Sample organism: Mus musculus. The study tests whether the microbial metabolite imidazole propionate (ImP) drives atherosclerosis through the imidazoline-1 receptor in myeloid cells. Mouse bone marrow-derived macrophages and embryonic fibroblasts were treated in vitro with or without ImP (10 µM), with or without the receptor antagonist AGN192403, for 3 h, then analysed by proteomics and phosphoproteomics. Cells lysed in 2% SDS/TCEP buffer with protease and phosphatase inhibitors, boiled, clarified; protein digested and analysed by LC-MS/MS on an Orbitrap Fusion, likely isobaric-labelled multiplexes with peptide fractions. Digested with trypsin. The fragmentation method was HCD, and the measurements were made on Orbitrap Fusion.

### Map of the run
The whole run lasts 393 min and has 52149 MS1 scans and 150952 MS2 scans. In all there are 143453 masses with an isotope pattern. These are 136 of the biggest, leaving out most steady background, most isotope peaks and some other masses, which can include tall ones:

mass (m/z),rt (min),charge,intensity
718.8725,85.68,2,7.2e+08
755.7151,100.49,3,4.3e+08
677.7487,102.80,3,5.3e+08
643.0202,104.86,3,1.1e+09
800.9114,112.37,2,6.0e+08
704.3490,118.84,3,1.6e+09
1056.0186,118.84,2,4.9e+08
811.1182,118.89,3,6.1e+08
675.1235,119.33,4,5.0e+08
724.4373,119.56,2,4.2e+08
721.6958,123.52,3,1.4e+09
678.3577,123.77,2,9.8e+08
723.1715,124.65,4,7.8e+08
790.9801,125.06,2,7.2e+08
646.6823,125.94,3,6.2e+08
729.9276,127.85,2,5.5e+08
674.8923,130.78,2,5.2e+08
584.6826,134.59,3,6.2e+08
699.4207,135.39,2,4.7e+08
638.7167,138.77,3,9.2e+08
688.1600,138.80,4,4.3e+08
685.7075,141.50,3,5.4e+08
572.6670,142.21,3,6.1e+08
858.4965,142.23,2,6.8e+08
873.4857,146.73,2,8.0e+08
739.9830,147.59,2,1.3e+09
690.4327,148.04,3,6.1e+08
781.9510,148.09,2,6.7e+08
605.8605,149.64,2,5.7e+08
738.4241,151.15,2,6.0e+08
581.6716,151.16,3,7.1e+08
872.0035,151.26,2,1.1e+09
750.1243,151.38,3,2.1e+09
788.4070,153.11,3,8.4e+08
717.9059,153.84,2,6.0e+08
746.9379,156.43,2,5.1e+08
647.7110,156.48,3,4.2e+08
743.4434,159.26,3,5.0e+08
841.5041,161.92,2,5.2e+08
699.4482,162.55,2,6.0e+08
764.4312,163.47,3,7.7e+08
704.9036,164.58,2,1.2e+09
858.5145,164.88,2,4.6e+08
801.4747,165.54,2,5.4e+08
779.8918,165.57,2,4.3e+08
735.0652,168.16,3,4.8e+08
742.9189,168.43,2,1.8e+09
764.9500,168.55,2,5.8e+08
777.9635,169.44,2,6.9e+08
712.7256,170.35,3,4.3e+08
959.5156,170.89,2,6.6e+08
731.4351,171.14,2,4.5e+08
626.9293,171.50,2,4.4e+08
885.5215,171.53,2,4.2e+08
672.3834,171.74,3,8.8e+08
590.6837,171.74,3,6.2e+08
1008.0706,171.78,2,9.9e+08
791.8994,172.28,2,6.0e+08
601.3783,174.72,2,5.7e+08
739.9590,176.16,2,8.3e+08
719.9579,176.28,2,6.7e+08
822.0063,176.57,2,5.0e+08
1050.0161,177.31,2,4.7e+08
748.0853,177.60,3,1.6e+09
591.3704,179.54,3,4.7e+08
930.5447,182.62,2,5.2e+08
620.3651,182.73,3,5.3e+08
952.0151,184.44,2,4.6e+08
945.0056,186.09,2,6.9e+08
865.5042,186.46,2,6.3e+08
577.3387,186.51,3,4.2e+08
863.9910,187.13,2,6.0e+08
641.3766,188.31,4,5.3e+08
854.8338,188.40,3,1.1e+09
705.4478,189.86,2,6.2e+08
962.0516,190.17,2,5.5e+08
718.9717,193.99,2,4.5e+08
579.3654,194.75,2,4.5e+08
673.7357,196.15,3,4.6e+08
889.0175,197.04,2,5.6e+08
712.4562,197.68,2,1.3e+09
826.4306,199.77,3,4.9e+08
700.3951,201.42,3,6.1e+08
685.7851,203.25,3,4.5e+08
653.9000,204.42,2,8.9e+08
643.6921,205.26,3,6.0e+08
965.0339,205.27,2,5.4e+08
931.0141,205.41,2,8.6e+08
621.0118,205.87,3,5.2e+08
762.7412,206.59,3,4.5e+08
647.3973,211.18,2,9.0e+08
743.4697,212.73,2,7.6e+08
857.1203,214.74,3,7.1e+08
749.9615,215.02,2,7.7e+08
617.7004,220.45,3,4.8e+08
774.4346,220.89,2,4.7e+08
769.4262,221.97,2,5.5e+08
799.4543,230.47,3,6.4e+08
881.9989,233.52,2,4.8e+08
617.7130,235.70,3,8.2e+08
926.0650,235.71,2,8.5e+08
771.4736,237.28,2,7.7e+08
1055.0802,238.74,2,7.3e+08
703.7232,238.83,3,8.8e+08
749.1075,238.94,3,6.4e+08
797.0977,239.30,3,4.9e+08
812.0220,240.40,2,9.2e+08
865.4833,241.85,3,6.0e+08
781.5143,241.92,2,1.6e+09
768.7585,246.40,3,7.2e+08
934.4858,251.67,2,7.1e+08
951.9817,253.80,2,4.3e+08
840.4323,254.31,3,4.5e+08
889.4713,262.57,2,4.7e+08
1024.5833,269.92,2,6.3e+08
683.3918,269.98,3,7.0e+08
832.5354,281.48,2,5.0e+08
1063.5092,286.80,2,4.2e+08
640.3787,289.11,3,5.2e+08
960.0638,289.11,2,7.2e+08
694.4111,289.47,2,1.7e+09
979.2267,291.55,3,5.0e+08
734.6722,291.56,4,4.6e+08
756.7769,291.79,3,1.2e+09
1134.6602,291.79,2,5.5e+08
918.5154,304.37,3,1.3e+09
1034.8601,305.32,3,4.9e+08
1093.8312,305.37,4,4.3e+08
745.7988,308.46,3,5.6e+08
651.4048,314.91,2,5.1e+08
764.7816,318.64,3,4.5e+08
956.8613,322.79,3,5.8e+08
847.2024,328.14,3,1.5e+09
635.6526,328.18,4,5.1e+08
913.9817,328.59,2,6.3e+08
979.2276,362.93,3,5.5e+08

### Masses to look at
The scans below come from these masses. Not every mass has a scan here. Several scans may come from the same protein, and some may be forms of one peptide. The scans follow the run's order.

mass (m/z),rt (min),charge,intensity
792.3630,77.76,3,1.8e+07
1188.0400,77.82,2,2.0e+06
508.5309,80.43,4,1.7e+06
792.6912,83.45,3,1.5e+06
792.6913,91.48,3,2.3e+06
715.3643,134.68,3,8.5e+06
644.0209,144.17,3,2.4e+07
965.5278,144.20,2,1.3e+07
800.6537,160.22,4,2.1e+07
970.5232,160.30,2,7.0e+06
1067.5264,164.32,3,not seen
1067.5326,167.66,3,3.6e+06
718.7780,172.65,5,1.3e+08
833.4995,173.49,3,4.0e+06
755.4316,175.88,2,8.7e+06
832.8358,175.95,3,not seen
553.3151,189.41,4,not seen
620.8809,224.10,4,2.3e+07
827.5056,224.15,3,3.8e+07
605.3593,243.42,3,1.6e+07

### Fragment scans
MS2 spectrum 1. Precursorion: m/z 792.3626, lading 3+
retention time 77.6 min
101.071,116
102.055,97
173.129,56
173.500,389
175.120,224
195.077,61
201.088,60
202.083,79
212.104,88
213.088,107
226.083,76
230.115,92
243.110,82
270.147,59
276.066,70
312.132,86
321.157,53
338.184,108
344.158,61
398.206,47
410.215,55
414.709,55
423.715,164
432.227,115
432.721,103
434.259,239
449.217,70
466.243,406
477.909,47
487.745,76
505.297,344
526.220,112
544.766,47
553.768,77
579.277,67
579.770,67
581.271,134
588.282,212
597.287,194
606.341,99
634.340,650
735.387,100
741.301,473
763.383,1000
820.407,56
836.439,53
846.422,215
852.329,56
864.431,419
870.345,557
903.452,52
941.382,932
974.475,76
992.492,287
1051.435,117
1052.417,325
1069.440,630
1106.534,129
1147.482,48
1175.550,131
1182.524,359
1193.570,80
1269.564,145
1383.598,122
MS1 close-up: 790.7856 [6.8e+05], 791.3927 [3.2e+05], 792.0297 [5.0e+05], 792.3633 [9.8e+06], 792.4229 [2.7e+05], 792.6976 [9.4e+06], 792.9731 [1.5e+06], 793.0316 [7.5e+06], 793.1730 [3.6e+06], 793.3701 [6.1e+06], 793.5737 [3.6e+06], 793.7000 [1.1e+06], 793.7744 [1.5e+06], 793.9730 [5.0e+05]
Rank 1: [+304.2071]-EAEETQNSLQAEC[+57.0215]DQYR
How sure: 0.99
Peak labels: 175.120 [y1], 338.184 [y2], 466.243 [y3], 581.271 [y4], 741.301 [y5], 870.345 [y6], 941.382 [y7], 1069.440 [y8], 1182.524 [y9], 1269.564 [y10], 1383.598 [y11], 434.259 [b1], 505.297 [b2], 634.340 [b3], 763.383 [b4], 864.431 [b5], 992.492 [b6], 1106.534 [b7], 1193.570 [b8], 321.157 [y2-NH3], 449.217 [y3-NH3], 852.329 [y6-H2O], 1051.435 [y8-H2O], 1052.417 [y8-NH3], 526.220 [y8-H2O(2+)], 846.422 [b5-H2O], 974.475 [b6-H2O], 1175.550 [b8-H2O], 606.341 [a3], 735.387 [a4], 836.439 [a5], 201.088 [int. AE], 202.083 [int. NS], 212.104 [int. TQ-H2O], 230.115 [int. TQ], 243.110 [int. QN], 276.066 [int. C[+57.0215]D], 344.158 [int. TQN], 101.071 [imm(Q)], 102.055 [imm(E)]

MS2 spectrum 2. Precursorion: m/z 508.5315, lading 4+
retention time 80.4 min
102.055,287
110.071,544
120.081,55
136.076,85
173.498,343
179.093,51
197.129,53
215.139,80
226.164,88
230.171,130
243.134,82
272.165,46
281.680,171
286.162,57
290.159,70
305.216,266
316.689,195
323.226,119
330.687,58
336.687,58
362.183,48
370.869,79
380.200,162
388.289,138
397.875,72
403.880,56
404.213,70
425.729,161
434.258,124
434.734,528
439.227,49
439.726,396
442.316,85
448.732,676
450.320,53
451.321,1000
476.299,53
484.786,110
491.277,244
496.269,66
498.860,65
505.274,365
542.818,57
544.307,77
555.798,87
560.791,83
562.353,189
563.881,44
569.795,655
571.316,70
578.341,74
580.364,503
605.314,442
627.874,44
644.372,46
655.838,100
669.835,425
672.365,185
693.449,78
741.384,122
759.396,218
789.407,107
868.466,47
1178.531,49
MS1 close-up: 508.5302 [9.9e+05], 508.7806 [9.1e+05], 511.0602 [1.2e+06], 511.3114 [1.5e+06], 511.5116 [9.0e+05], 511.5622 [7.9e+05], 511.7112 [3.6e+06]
Rank 1: [+304.2071]-EHTSHLEAELEK[+304.2071]
How sure: 0.99
Peak labels: 451.321 [y1], 226.164 [y1(2+)], 580.364 [y2], 693.449 [y3], 434.258 [b1], 571.316 [b2], 286.162 [b2(2+)], 672.365 [b3], 336.687 [b3(2+)], 759.396 [b4], 380.200 [b4(2+)], 448.732 [b5(2+)], 505.274 [b6(2+)], 569.795 [b7(2+)], 605.314 [b8(2+)], 403.880 [b8(3+)], 669.835 [b9(2+)], 562.353 [y2-H2O], 281.680 [y2-H2O(2+)], 741.384 [b4-H2O], 439.726 [b5-H2O(2+)], 496.269 [b6-H2O(2+)], 560.791 [b7-H2O(2+)], 644.372 [a3], 215.139 [int. LE-CO], 243.134 [int. LE], 439.227 [int. TSHL], 102.055 [imm(E)], 110.071 [imm(H)], 305.216 [whole tag], 404.213 [b8(3+) isotope]

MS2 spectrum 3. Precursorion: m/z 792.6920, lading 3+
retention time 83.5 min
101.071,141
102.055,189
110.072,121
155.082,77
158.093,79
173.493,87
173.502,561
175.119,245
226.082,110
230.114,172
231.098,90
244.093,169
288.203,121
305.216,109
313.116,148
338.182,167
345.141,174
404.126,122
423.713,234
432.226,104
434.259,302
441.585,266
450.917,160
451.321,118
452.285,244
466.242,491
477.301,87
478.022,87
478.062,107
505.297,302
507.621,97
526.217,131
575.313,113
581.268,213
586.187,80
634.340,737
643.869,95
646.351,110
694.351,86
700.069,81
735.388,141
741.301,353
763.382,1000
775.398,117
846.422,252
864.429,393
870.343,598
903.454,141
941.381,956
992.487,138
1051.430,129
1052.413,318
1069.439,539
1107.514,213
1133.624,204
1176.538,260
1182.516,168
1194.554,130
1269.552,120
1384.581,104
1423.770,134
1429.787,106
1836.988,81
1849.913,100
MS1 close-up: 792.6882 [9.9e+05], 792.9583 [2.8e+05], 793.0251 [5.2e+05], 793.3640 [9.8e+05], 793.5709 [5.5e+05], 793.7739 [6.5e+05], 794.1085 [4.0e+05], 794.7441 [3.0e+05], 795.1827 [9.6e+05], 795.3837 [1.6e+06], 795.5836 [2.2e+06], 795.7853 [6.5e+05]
Relative to scan 1, this peptide measures about 0.99 Da heavier. Shared peaks include scan 1's y3, y4, y5, y6, y7, y8, y9 and y10. Shifted by that mass: that scan's b7 to 1107.514, b8 to 1194.554, y11 to 1384.581.
Rank 1: [+304.2071]-EAEETQN[+0.9840]SLQAEC[+57.0215]DQYR
How sure: 0.99
Peak labels: 175.119 [y1], 338.182 [y2], 466.242 [y3], 581.268 [y4], 741.301 [y5], 870.343 [y6], 941.381 [y7], 1069.439 [y8], 1182.516 [y9], 1269.552 [y10], 1384.581 [y11], 434.259 [b1], 505.297 [b2], 634.340 [b3], 763.382 [b4], 864.429 [b5], 992.487 [b6], 1107.514 [b7], 1194.554 [b8], 158.093 [y1-NH3], 1051.430 [y8-H2O], 1052.413 [y8-NH3], 526.217 [y8-H2O(2+)], 846.422 [b5-H2O], 1176.538 [b8-H2O], 477.301 [a2], 735.388 [a4], 230.114 [int. TQ], 231.098 [int. ET], 244.093 [int. QN[+0.9840]], 345.141 [int. TQN[+0.9840]], 404.126 [int. C[+57.0215]DQ], 101.071 [imm(Q)], 102.055 [imm(E)], 305.216 [whole tag]

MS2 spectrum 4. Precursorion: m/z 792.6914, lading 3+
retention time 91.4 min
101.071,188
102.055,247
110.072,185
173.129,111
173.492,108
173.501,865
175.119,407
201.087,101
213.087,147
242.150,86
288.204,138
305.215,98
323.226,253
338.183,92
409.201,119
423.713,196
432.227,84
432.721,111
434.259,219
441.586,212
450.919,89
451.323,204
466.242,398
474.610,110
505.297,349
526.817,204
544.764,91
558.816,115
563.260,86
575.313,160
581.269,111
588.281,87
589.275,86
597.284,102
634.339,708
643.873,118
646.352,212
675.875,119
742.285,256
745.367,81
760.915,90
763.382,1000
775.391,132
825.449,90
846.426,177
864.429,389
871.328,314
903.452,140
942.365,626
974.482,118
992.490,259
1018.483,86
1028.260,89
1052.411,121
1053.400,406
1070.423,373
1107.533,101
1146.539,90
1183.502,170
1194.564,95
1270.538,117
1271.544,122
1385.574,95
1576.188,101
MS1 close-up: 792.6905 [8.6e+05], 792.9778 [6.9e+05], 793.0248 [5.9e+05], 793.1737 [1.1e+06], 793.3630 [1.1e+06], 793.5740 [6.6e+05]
Rank 1: [+304.2071]-EAEETQNSLQAEC[+57.0215]DQ[+0.9840]YR
How sure: 0.35
Peak labels: 175.119 [y1], 338.183 [y2], 742.285 [y5], 871.328 [y6], 942.365 [y7], 1070.423 [y8], 1183.502 [y9], 1270.538 [y10], 434.259 [b1], 505.297 [b2], 634.339 [b3], 763.382 [b4], 864.429 [b5], 992.490 [b6], 1052.411 [y8-H2O], 1053.400 [y8-NH3], 745.367 [b4-H2O], 846.426 [b5-H2O], 974.482 [b6-H2O], 201.087 [int. AE], 242.150 [int. LQ], 101.071 [imm(Q)], 102.055 [imm(E)], 305.215 [whole tag], 1271.544 [y10 isotope]

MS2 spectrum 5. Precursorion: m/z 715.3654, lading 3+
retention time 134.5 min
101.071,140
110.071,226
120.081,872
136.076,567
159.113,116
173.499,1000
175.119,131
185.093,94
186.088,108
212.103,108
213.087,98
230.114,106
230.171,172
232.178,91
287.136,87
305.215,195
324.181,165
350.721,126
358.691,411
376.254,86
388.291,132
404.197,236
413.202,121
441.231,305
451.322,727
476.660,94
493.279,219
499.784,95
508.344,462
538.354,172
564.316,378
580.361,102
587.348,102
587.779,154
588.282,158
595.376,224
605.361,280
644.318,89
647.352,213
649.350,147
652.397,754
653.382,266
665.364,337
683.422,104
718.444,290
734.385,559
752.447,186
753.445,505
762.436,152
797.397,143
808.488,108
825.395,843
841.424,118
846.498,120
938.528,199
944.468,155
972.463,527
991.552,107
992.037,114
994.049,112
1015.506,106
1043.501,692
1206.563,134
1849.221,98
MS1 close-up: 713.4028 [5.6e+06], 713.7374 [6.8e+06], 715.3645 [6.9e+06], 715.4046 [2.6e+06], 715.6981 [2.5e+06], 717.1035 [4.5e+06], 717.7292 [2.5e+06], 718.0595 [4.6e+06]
Rank 1: [+304.2071]-GMATC[+57.0215]FAYGQTGSGK[+304.2071]
How sure: 0.99
Peak labels: 451.322 [y1], 508.344 [y2], 595.376 [y3], 652.397 [y4], 753.445 [y5], 938.528 [y7], 493.279 [b2], 564.316 [b3], 665.364 [b4], 825.395 [b5], 972.463 [b6], 1043.501 [b7], 1206.563 [b8], 647.352 [b4-H2O], 797.397 [a5], 944.468 [a6], 1015.506 [a7], 186.088 [int. GQ], 212.103 [int. QT-H2O], 230.114 [int. QT], 287.136 [int. GQT], 101.071 [imm(Q)], 120.081 [imm(F)], 136.076 [imm(Y)], 305.215 [whole tag]

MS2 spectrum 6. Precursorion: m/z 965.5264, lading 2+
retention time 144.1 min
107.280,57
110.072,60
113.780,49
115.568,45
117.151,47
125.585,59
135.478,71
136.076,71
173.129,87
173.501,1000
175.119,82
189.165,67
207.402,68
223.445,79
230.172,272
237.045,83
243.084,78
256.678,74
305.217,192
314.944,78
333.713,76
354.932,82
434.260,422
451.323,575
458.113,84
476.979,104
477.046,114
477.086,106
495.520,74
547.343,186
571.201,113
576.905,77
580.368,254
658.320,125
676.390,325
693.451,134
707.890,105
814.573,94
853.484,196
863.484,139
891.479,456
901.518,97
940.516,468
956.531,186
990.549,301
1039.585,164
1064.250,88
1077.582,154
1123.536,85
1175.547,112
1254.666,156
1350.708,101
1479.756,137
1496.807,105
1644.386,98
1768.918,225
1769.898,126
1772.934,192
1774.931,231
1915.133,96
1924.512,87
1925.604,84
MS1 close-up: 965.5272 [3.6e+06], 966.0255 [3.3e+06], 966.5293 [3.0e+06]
Rank 1: [+304.2071]-ELESQVSC[+57.0215]LEK[+304.2071]
How sure: 0.99
Peak labels: 451.323 [y1], 580.368 [y2], 693.451 [y3], 853.484 [y4], 940.516 [y5], 1039.585 [y6], 1254.666 [y8], 1496.807 [y10], 434.260 [b1], 547.343 [b2], 676.390 [b3], 891.479 [b5], 990.549 [b6], 1077.582 [b7], 1350.708 [b9], 863.484 [a5], 956.531 [precursor-H2O(2+)], 305.217 [whole tag]

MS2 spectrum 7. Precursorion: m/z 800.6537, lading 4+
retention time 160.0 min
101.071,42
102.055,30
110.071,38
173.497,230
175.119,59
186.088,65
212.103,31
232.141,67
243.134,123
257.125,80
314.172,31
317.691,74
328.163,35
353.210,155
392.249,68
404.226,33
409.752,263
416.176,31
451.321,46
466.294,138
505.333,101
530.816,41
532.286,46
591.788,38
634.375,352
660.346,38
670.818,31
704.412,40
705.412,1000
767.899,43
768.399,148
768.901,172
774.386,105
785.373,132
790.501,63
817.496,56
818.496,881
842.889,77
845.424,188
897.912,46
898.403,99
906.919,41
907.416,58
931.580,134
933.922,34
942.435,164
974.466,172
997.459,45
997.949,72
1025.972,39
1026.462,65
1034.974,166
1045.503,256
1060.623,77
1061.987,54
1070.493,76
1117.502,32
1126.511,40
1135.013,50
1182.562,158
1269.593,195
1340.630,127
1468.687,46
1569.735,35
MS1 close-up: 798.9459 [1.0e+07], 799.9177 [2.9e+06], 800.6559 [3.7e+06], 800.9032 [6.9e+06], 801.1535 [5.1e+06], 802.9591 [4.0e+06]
Rank 1: [+304.2071]-SIEALLEAGQAQDTQASHAEANQQQTR
How sure: 0.99
Peak labels: 175.119 [y1], 404.226 [y3], 532.286 [y4], 660.346 [y5], 774.386 [y6], 845.424 [y7], 974.466 [y8], 1045.503 [y9], 1182.562 [y10], 591.788 [y10(2+)], 1269.593 [y11], 1340.630 [y12], 670.818 [y12(2+)], 1468.687 [y13], 1569.735 [y14], 785.373 [y14(2+)], 842.889 [y15(2+)], 906.919 [y16(2+)], 942.435 [y17(2+)], 1034.974 [y19(2+)], 1070.493 [y20(2+)], 1135.013 [y21(2+)], 392.249 [b1], 505.333 [b2], 634.375 [b3], 705.412 [b4], 818.496 [b5], 931.580 [b6], 1060.623 [b7], 897.912 [y16-H2O(2+)], 898.403 [y16-NH3(2+)], 933.922 [y17-NH3(2+)], 997.459 [y18-H2O(2+)], 997.949 [y18-NH3(2+)], 1025.972 [y19-H2O(2+)], 1026.462 [y19-NH3(2+)], 1061.987 [y20-NH3(2+)], 1126.511 [y21-NH3(2+)], 790.501 [a5], 186.088 [int. GQ], 243.134 [int. IE], 257.125 [int. QQ], 314.172 [int. IEA], 328.163 [int. QAQ], 416.176 [int. AQDT], 101.071 [imm(Q)], 102.055 [imm(E)], 110.071 [imm(H)], 907.416 [y16(2+) isotope]

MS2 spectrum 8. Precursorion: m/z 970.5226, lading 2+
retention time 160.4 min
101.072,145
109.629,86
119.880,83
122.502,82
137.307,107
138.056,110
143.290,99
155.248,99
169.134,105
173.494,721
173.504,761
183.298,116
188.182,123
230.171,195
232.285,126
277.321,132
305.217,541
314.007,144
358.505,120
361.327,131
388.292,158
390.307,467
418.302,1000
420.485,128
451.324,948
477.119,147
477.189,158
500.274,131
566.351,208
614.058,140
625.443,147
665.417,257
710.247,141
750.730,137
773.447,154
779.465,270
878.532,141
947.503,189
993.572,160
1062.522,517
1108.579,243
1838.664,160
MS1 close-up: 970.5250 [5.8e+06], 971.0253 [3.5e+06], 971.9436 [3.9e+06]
Rank 1: [+304.2071]-IWNNDDVNVDK[+304.2071]
How sure: 0.99
Peak labels: 451.324 [y1], 566.351 [y2], 665.417 [y3], 779.465 [y4], 878.532 [y5], 993.572 [y6], 1108.579 [y7], 418.302 [b1], 947.503 [b5], 1062.522 [b6], 390.307 [a1], 305.217 [whole tag]

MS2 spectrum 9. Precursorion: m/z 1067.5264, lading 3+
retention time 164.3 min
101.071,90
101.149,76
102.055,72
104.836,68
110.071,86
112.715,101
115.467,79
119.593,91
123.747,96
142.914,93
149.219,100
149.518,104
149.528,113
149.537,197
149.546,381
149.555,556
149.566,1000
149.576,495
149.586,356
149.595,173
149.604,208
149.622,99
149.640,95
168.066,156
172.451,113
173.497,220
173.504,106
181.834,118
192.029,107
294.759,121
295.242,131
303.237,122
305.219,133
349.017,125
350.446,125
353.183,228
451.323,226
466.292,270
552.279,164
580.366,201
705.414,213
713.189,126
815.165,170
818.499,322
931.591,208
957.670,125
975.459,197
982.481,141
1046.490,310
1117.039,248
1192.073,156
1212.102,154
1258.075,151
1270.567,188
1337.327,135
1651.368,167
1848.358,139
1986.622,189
Rank 1: [+304.2071]-SIEALLEAGQAQDTQASHAEANQQ[+0.9840]QTR
How sure: 0.15
Other possibilities: [+304.2071]-SIEALLEAGQAQDTQASHAEAN[+0.9840]QQQTR (0.15); [+304.2071]-SIEALLEAGQAQDTQASHAEANQ[+0.9840]QQTR (0.15); [+304.2071]-SIEALLEAGQAQDTQASHAEANQQQ[+0.9840]TR (0.15)
Peak labels, taking the likeliest candidate: 975.459 [y8], 1046.490 [y9], 1270.567 [y11], 1192.073 [y22(2+)], 705.414 [b4], 818.499 [b5], 931.591 [b6], 101.071 [imm(Q)], 102.055 [imm(E)], 110.071 [imm(H)], 305.219 [whole tag]

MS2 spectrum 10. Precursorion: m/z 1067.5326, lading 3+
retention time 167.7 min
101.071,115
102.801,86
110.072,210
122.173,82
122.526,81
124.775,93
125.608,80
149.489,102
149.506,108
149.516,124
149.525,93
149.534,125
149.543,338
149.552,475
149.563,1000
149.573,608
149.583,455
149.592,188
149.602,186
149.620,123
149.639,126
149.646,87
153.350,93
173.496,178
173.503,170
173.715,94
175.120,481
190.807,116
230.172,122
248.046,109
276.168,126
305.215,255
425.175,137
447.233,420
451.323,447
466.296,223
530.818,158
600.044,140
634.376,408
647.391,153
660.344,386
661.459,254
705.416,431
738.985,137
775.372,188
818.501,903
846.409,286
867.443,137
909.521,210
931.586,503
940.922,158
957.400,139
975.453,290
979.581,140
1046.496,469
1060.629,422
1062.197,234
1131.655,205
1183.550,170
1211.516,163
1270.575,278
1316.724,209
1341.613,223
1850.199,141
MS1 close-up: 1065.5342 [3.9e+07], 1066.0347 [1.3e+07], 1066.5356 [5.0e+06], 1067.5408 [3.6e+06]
Compared with scan 7, the neutral mass is about 0.99 Da heavier. The peaks in common include that scan's b3, b4, b5, b6, b7, y1 and y5. Shifted by that mass: that scan's y6 to 775.372, y7 to 846.409, y8 to 975.453, y9 to 1046.496, y10 to 1183.550.
Rank 1: [+304.2071]-SIEALLEAGQAQDTQASHAEAN[+0.9840]QQQTR
How sure: 0.95
Peak labels: 175.120 [y1], 276.168 [y2], 660.344 [y5], 775.372 [y6], 846.409 [y7], 975.453 [y8], 1046.496 [y9], 1183.550 [y10], 1270.575 [y11], 1341.613 [y12], 634.376 [b3], 705.416 [b4], 818.501 [b5], 931.586 [b6], 1060.629 [b7], 1131.655 [b8], 1316.724 [b10], 101.071 [imm(Q)], 110.072 [imm(H)], 305.215 [whole tag]

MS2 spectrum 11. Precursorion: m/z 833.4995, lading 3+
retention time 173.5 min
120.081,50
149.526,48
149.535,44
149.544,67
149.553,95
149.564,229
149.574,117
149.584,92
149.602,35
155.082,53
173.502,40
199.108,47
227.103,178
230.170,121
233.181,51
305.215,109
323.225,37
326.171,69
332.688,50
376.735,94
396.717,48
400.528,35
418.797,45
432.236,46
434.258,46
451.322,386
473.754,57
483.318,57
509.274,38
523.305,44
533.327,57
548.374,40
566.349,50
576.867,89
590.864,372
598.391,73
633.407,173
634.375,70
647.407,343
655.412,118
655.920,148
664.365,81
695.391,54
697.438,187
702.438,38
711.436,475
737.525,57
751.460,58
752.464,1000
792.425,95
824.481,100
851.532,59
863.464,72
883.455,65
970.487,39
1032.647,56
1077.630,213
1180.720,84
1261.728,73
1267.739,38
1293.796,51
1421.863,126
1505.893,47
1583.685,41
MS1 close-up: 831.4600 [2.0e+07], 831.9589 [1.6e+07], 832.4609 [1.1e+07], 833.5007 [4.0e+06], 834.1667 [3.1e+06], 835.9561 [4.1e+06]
Rank 1: [+304.2071]-K[+304.2071]VETNLQPEVPGFK[+304.2071]
How sure: 0.99
Peak labels: 451.322 [y1], 598.391 [y2], 655.412 [y3], 752.464 [y4], 376.735 [y4(2+)], 851.532 [y5], 1077.630 [y7], 737.525 [b1], 418.797 [b2(2+)], 483.318 [b3(2+)], 1180.720 [b5], 590.864 [b5(2+)], 1293.796 [b6], 647.407 [b6(2+)], 1421.863 [b7], 711.436 [b7(2+)], 824.481 [b9(2+)], 155.082 [int. PG], 199.108 [int. PE-CO], 227.103 [int. PE], 326.171 [int. PEV], 120.081 [imm(F)], 305.215 [whole tag]

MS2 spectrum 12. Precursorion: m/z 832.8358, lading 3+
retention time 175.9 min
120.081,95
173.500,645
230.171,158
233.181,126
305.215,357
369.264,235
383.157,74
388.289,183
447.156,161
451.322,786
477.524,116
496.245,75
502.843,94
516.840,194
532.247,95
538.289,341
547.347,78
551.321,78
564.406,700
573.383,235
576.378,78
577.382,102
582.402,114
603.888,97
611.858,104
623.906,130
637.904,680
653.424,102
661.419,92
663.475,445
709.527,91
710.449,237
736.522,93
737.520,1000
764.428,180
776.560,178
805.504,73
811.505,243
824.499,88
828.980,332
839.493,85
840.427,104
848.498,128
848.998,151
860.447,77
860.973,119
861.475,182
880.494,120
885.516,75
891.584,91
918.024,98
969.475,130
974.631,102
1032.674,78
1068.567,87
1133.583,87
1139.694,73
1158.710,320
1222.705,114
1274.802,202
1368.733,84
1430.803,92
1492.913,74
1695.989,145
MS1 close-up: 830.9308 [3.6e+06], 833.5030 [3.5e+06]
Rank 1: [+304.2071]-K[+304.2071]PPTLEPSM[+15.9949]DIVLK[+304.2071]
How sure: 0.99
Peak labels: 451.322 [y1], 564.406 [y2], 663.475 [y3], 776.560 [y4], 891.584 [y5], 1222.705 [y8], 611.858 [y8(2+)], 880.494 [y13(2+)], 737.520 [b1], 369.264 [b1(2+)], 1032.674 [b4], 516.840 [b4(2+)], 573.383 [b5(2+)], 1274.802 [b6], 637.904 [b6(2+)], 860.973 [b10(2+)], 1158.710 [y8-CH4SO], 1695.989 [y13-CH4SO], 848.498 [y13-CH4SO(2+)], 709.527 [a1], 811.505 [precursor-CH4SO(3+)], 447.156 [int. PSM[+15.9949]D], 538.289 [int. PPTLE], 305.215 [whole tag], 848.998 [y13-CH4SO(2+) isotope], 861.475 [b10(2+) isotope]

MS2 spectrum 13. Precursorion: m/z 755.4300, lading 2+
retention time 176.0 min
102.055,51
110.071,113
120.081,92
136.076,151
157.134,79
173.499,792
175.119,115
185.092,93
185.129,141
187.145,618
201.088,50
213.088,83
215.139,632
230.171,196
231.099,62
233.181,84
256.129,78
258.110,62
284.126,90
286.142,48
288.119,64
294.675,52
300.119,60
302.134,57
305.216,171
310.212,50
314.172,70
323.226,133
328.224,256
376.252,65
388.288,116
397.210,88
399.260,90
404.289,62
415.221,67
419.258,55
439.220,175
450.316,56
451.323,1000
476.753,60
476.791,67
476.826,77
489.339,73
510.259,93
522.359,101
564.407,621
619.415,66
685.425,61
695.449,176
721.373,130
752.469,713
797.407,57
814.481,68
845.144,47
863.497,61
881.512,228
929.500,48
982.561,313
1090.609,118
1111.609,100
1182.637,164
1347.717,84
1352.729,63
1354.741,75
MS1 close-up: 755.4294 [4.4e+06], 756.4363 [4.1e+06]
Rank 1: TILAETEGMLK[+304.2071]
How sure: 0.99
Peak labels: 451.323 [y1], 564.407 [y2], 695.449 [y3], 752.469 [y4], 881.512 [y5], 982.561 [y6], 1111.609 [y7], 1182.637 [y8], 215.139 [b2], 328.224 [b3], 399.260 [b4], 863.497 [y5-H2O], 310.212 [b3-H2O], 797.407 [b8-H2O], 187.145 [a2], 157.134 [int. LA-CO], 185.129 [int. LA], 201.088 [int. AE], 213.088 [int. ET-H2O], 231.099 [int. ET], 284.126 [int. AET-H2O], 288.119 [int. TEG], 302.134 [int. AET], 314.172 [int. LAE], 415.221 [int. LAET], 102.055 [imm(E)], 305.216 [whole tag]

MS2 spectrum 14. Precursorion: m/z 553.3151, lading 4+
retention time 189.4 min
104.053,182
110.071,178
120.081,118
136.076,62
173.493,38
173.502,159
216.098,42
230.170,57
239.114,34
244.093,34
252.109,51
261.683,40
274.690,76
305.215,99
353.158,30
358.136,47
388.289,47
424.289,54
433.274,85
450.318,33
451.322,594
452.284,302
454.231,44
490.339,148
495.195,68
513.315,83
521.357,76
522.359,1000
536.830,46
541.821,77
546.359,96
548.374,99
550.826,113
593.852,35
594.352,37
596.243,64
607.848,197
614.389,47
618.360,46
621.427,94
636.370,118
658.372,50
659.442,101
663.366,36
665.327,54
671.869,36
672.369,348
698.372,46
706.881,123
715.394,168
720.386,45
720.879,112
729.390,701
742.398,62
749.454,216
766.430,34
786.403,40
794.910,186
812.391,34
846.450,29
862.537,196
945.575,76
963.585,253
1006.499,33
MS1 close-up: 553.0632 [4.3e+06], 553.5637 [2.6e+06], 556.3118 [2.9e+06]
Rank 1: [+304.2071]-FPSLLTHNENMVAK[+304.2071] at M+1
How sure: 0.90
Peak labels: 451.322 [y1], 522.359 [y2], 261.683 [y2(2+)], 621.427 [y3], 452.284 [b1], 636.370 [b3], 749.454 [b4], 862.537 [b5], 963.585 [b6], 550.826 [b7(2+)], 607.848 [b8(2+)], 672.369 [b9(2+)], 729.390 [b10(2+)], 794.910 [b11(2+)], 618.360 [b3-H2O], 945.575 [b6-H2O], 541.821 [b7-H2O(2+)], 663.366 [b9-H2O(2+)], 720.386 [b10-H2O(2+)], 720.879 [b10-NH3(2+)], 786.403 [b11-NH3(2+)], 424.289 [a1], 216.098 [int. NE-CO], 239.114 [int. TH], 244.093 [int. NE], 252.109 [int. HN], 353.158 [int. THN], 358.136 [int. NEN], 495.195 [int. HNEN], 104.053 [imm(M)], 110.071 [imm(H)], 120.081 [imm(F)], 305.215 [whole tag]

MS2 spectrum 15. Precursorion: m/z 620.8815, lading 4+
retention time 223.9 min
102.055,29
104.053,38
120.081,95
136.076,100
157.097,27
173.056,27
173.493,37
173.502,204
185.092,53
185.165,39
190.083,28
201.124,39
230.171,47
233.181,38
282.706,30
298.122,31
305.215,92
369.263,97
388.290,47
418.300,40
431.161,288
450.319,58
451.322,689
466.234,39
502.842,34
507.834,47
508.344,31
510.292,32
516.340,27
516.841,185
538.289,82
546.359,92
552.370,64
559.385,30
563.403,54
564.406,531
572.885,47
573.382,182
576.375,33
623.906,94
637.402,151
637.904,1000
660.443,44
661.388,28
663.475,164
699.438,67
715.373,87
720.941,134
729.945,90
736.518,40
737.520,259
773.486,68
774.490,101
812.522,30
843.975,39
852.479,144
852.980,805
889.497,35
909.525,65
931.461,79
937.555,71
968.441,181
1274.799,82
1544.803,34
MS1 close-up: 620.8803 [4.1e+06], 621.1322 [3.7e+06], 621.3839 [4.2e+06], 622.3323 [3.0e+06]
Compared with scan 12, this peptide measures about 15.99 Da lighter. Recurring here: that scan's b1(2+), b4(2+), b5(2+), b6, b6(2+), y1, y2 and y3. Moved by the same mass, divided by the ion's charge: that scan's b10(2+) to 852.980.
Rank 1: [+304.2071]-K[+304.2071]PPTLEPSMDIVLK[+304.2071]
How sure: 0.99
Peak labels: 451.322 [y1], 564.406 [y2], 282.706 [y2(2+)], 663.475 [y3], 737.520 [b1], 369.263 [b1(2+)], 516.841 [b4(2+)], 573.382 [b5(2+)], 1274.799 [b6], 637.904 [b6(2+)], 729.945 [b8(2+)], 852.980 [b10(2+)], 909.525 [b11(2+)], 507.834 [b4-H2O(2+)], 720.941 [b8-H2O(2+)], 843.975 [b10-H2O(2+)], 157.097 [int. PS-CO], 185.092 [int. PS], 431.161 [int. PSMD], 538.289 [int. PPTLE], 102.055 [imm(E)], 104.053 [imm(M)], 305.215 [whole tag]

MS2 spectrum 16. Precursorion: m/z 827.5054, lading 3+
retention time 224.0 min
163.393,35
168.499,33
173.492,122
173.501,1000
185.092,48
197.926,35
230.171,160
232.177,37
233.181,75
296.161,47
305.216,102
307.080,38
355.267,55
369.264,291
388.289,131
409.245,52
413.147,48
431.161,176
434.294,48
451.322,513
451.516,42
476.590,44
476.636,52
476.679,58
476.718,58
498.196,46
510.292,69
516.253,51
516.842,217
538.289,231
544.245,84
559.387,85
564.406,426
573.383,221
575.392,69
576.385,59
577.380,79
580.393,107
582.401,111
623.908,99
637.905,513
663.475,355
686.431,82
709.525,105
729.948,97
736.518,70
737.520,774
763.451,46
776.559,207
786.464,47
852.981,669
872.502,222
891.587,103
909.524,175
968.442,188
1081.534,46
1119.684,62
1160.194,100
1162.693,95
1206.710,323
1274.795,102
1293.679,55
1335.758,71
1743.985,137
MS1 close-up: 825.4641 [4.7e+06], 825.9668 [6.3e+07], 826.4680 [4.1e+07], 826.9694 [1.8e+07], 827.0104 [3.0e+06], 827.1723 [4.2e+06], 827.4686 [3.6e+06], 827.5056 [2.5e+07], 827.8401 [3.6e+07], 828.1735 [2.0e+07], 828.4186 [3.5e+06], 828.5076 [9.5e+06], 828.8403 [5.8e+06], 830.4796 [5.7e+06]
Same neutral mass as scan 15, at another charge and at about the same time. The peaks in common include scan 15's b6, b6(2+), b8(2+), b10(2+), b11(2+), y1, y2 and y3.
Rank 1: [+304.2071]-K[+304.2071]PPTLEPSMDIVLK[+304.2071]
How sure: 0.99
Peak labels: 451.322 [y1], 564.406 [y2], 663.475 [y3], 776.559 [y4], 891.587 [y5], 1206.710 [y8], 1335.758 [y9], 1743.985 [y13], 872.502 [y13(2+)], 737.520 [b1], 369.264 [b1(2+)], 516.842 [b4(2+)], 573.383 [b5(2+)], 1274.795 [b6], 637.905 [b6(2+)], 686.431 [b7(2+)], 729.948 [b8(2+)], 852.981 [b10(2+)], 909.524 [b11(2+)], 434.294 [y1-NH3], 786.464 [b9-H2O(2+)], 709.525 [a1], 185.092 [int. PS], 296.161 [int. PPT], 409.245 [int. PPTL], 431.161 [int. PSMD], 538.289 [int. PPTLE], 544.245 [int. PSMDI], 305.216 [whole tag]

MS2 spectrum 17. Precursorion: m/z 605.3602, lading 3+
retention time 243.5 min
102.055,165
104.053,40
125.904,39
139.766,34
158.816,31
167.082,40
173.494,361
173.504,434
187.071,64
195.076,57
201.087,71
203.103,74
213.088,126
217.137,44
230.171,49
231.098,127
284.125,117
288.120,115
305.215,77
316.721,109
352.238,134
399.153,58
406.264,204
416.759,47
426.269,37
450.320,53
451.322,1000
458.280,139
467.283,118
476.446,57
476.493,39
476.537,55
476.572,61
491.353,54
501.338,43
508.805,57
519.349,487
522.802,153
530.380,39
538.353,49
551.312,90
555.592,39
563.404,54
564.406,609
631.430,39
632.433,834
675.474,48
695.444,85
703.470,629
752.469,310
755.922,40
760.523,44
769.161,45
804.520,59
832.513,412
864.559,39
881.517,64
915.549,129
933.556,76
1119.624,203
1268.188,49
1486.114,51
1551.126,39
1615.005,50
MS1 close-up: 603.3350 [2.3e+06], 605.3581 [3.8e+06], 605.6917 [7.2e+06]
Relative to scan 13, this peptide measures about 304.21 Da heavier. The peaks in common include scan 13's y1, y2, y3, y4 and y5. Moved by the same mass: that scan's b2 to 519.349, b3 to 632.433, b4 to 703.470.
Rank 1: [+304.2071]-TILAETEGMLK[+304.2071]
How sure: 0.99
Peak labels: 451.322 [y1], 564.406 [y2], 695.444 [y3], 752.469 [y4], 881.517 [y5], 406.264 [b1], 519.349 [b2], 632.433 [b3], 703.470 [b4], 832.513 [b5], 933.556 [b6], 1119.624 [b8], 501.338 [b2-H2O], 915.549 [b6-H2O], 491.353 [a2], 675.474 [a4], 804.520 [a5], 187.071 [int. EG], 201.087 [int. AE], 203.103 [int. ET-CO], 213.088 [int. ET-H2O], 231.098 [int. ET], 288.120 [int. TEG], 102.055 [imm(E)], 104.053 [imm(M)], 305.215 [whole tag]

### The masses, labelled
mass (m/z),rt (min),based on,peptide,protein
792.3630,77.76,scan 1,[+304.2071]-EAEETQNSLQAEC[+57.0215]DQYR,Rrbp1
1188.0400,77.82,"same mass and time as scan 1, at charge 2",[+304.2071]-EAEETQNSLQAEC[+57.0215]DQYR,Rrbp1
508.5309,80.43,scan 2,[+304.2071]-EHTSHLEAELEK[+304.2071],Rrbp1
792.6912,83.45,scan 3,[+304.2071]-EAEETQN[+0.9840]SLQAEC[+57.0215]DQYR,Rrbp1
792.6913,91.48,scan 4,[+304.2071]-EAEETQNSLQAEC[+57.0215]DQ[+0.9840]YR (only a guess),"Rrbp1, if the peptide is right"
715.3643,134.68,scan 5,[+304.2071]-GMATC[+57.0215]FAYGQTGSGK[+304.2071],Kif2a (or a close relative)
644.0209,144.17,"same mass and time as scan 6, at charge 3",[+304.2071]-ELESQVSC[+57.0215]LEK[+304.2071],Rrbp1
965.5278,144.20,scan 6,[+304.2071]-ELESQVSC[+57.0215]LEK[+304.2071],Rrbp1
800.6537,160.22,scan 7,[+304.2071]-SIEALLEAGQAQDTQASHAEANQQQTR,Rrbp1
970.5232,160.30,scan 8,[+304.2071]-IWNNDDVNVDK[+304.2071],Nol11
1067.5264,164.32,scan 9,[+304.2071]-SIEALLEAGQAQDTQASHAEANQQ[+0.9840]QTR (only a guess),"Rrbp1, if the peptide is right"
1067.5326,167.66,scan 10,[+304.2071]-SIEALLEAGQAQDTQASHAEAN[+0.9840]QQQTR,Rrbp1
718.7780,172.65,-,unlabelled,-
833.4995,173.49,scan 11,[+304.2071]-K[+304.2071]VETNLQPEVPGFK[+304.2071],Nol11
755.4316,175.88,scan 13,TILAETEGMLK[+304.2071],Rrbp1
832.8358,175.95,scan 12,[+304.2071]-K[+304.2071]PPTLEPSM[+15.9949]DIVLK[+304.2071],Rrbp1
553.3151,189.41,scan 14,[+304.2071]-FPSLLTHNENMVAK[+304.2071] at M+1,Rpl10a
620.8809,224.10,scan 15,[+304.2071]-K[+304.2071]PPTLEPSMDIVLK[+304.2071],Rrbp1
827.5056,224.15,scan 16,[+304.2071]-K[+304.2071]PPTLEPSMDIVLK[+304.2071],Rrbp1
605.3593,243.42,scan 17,[+304.2071]-TILAETEGMLK[+304.2071],Rrbp1

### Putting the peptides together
- Scans 1, 2, 3, 6, 7, 10, 12, 13, 15, 16 and 17: 6 peptides of Ribosome-binding protein 1 (Rrbp1, Q99PL5). These scans cover residues 1162-1188, 1191-1201, 1299-1312, 1315-1342 and 1395-1406 of its 1605 residues. Scans 4 and 9 may belong here too.
- Scans 8 and 11: 2 peptides of Nucleolar protein 11 (Nol11, Q8BJW5). These scans cover residues 89-99 and 385-398 of its 723 residues.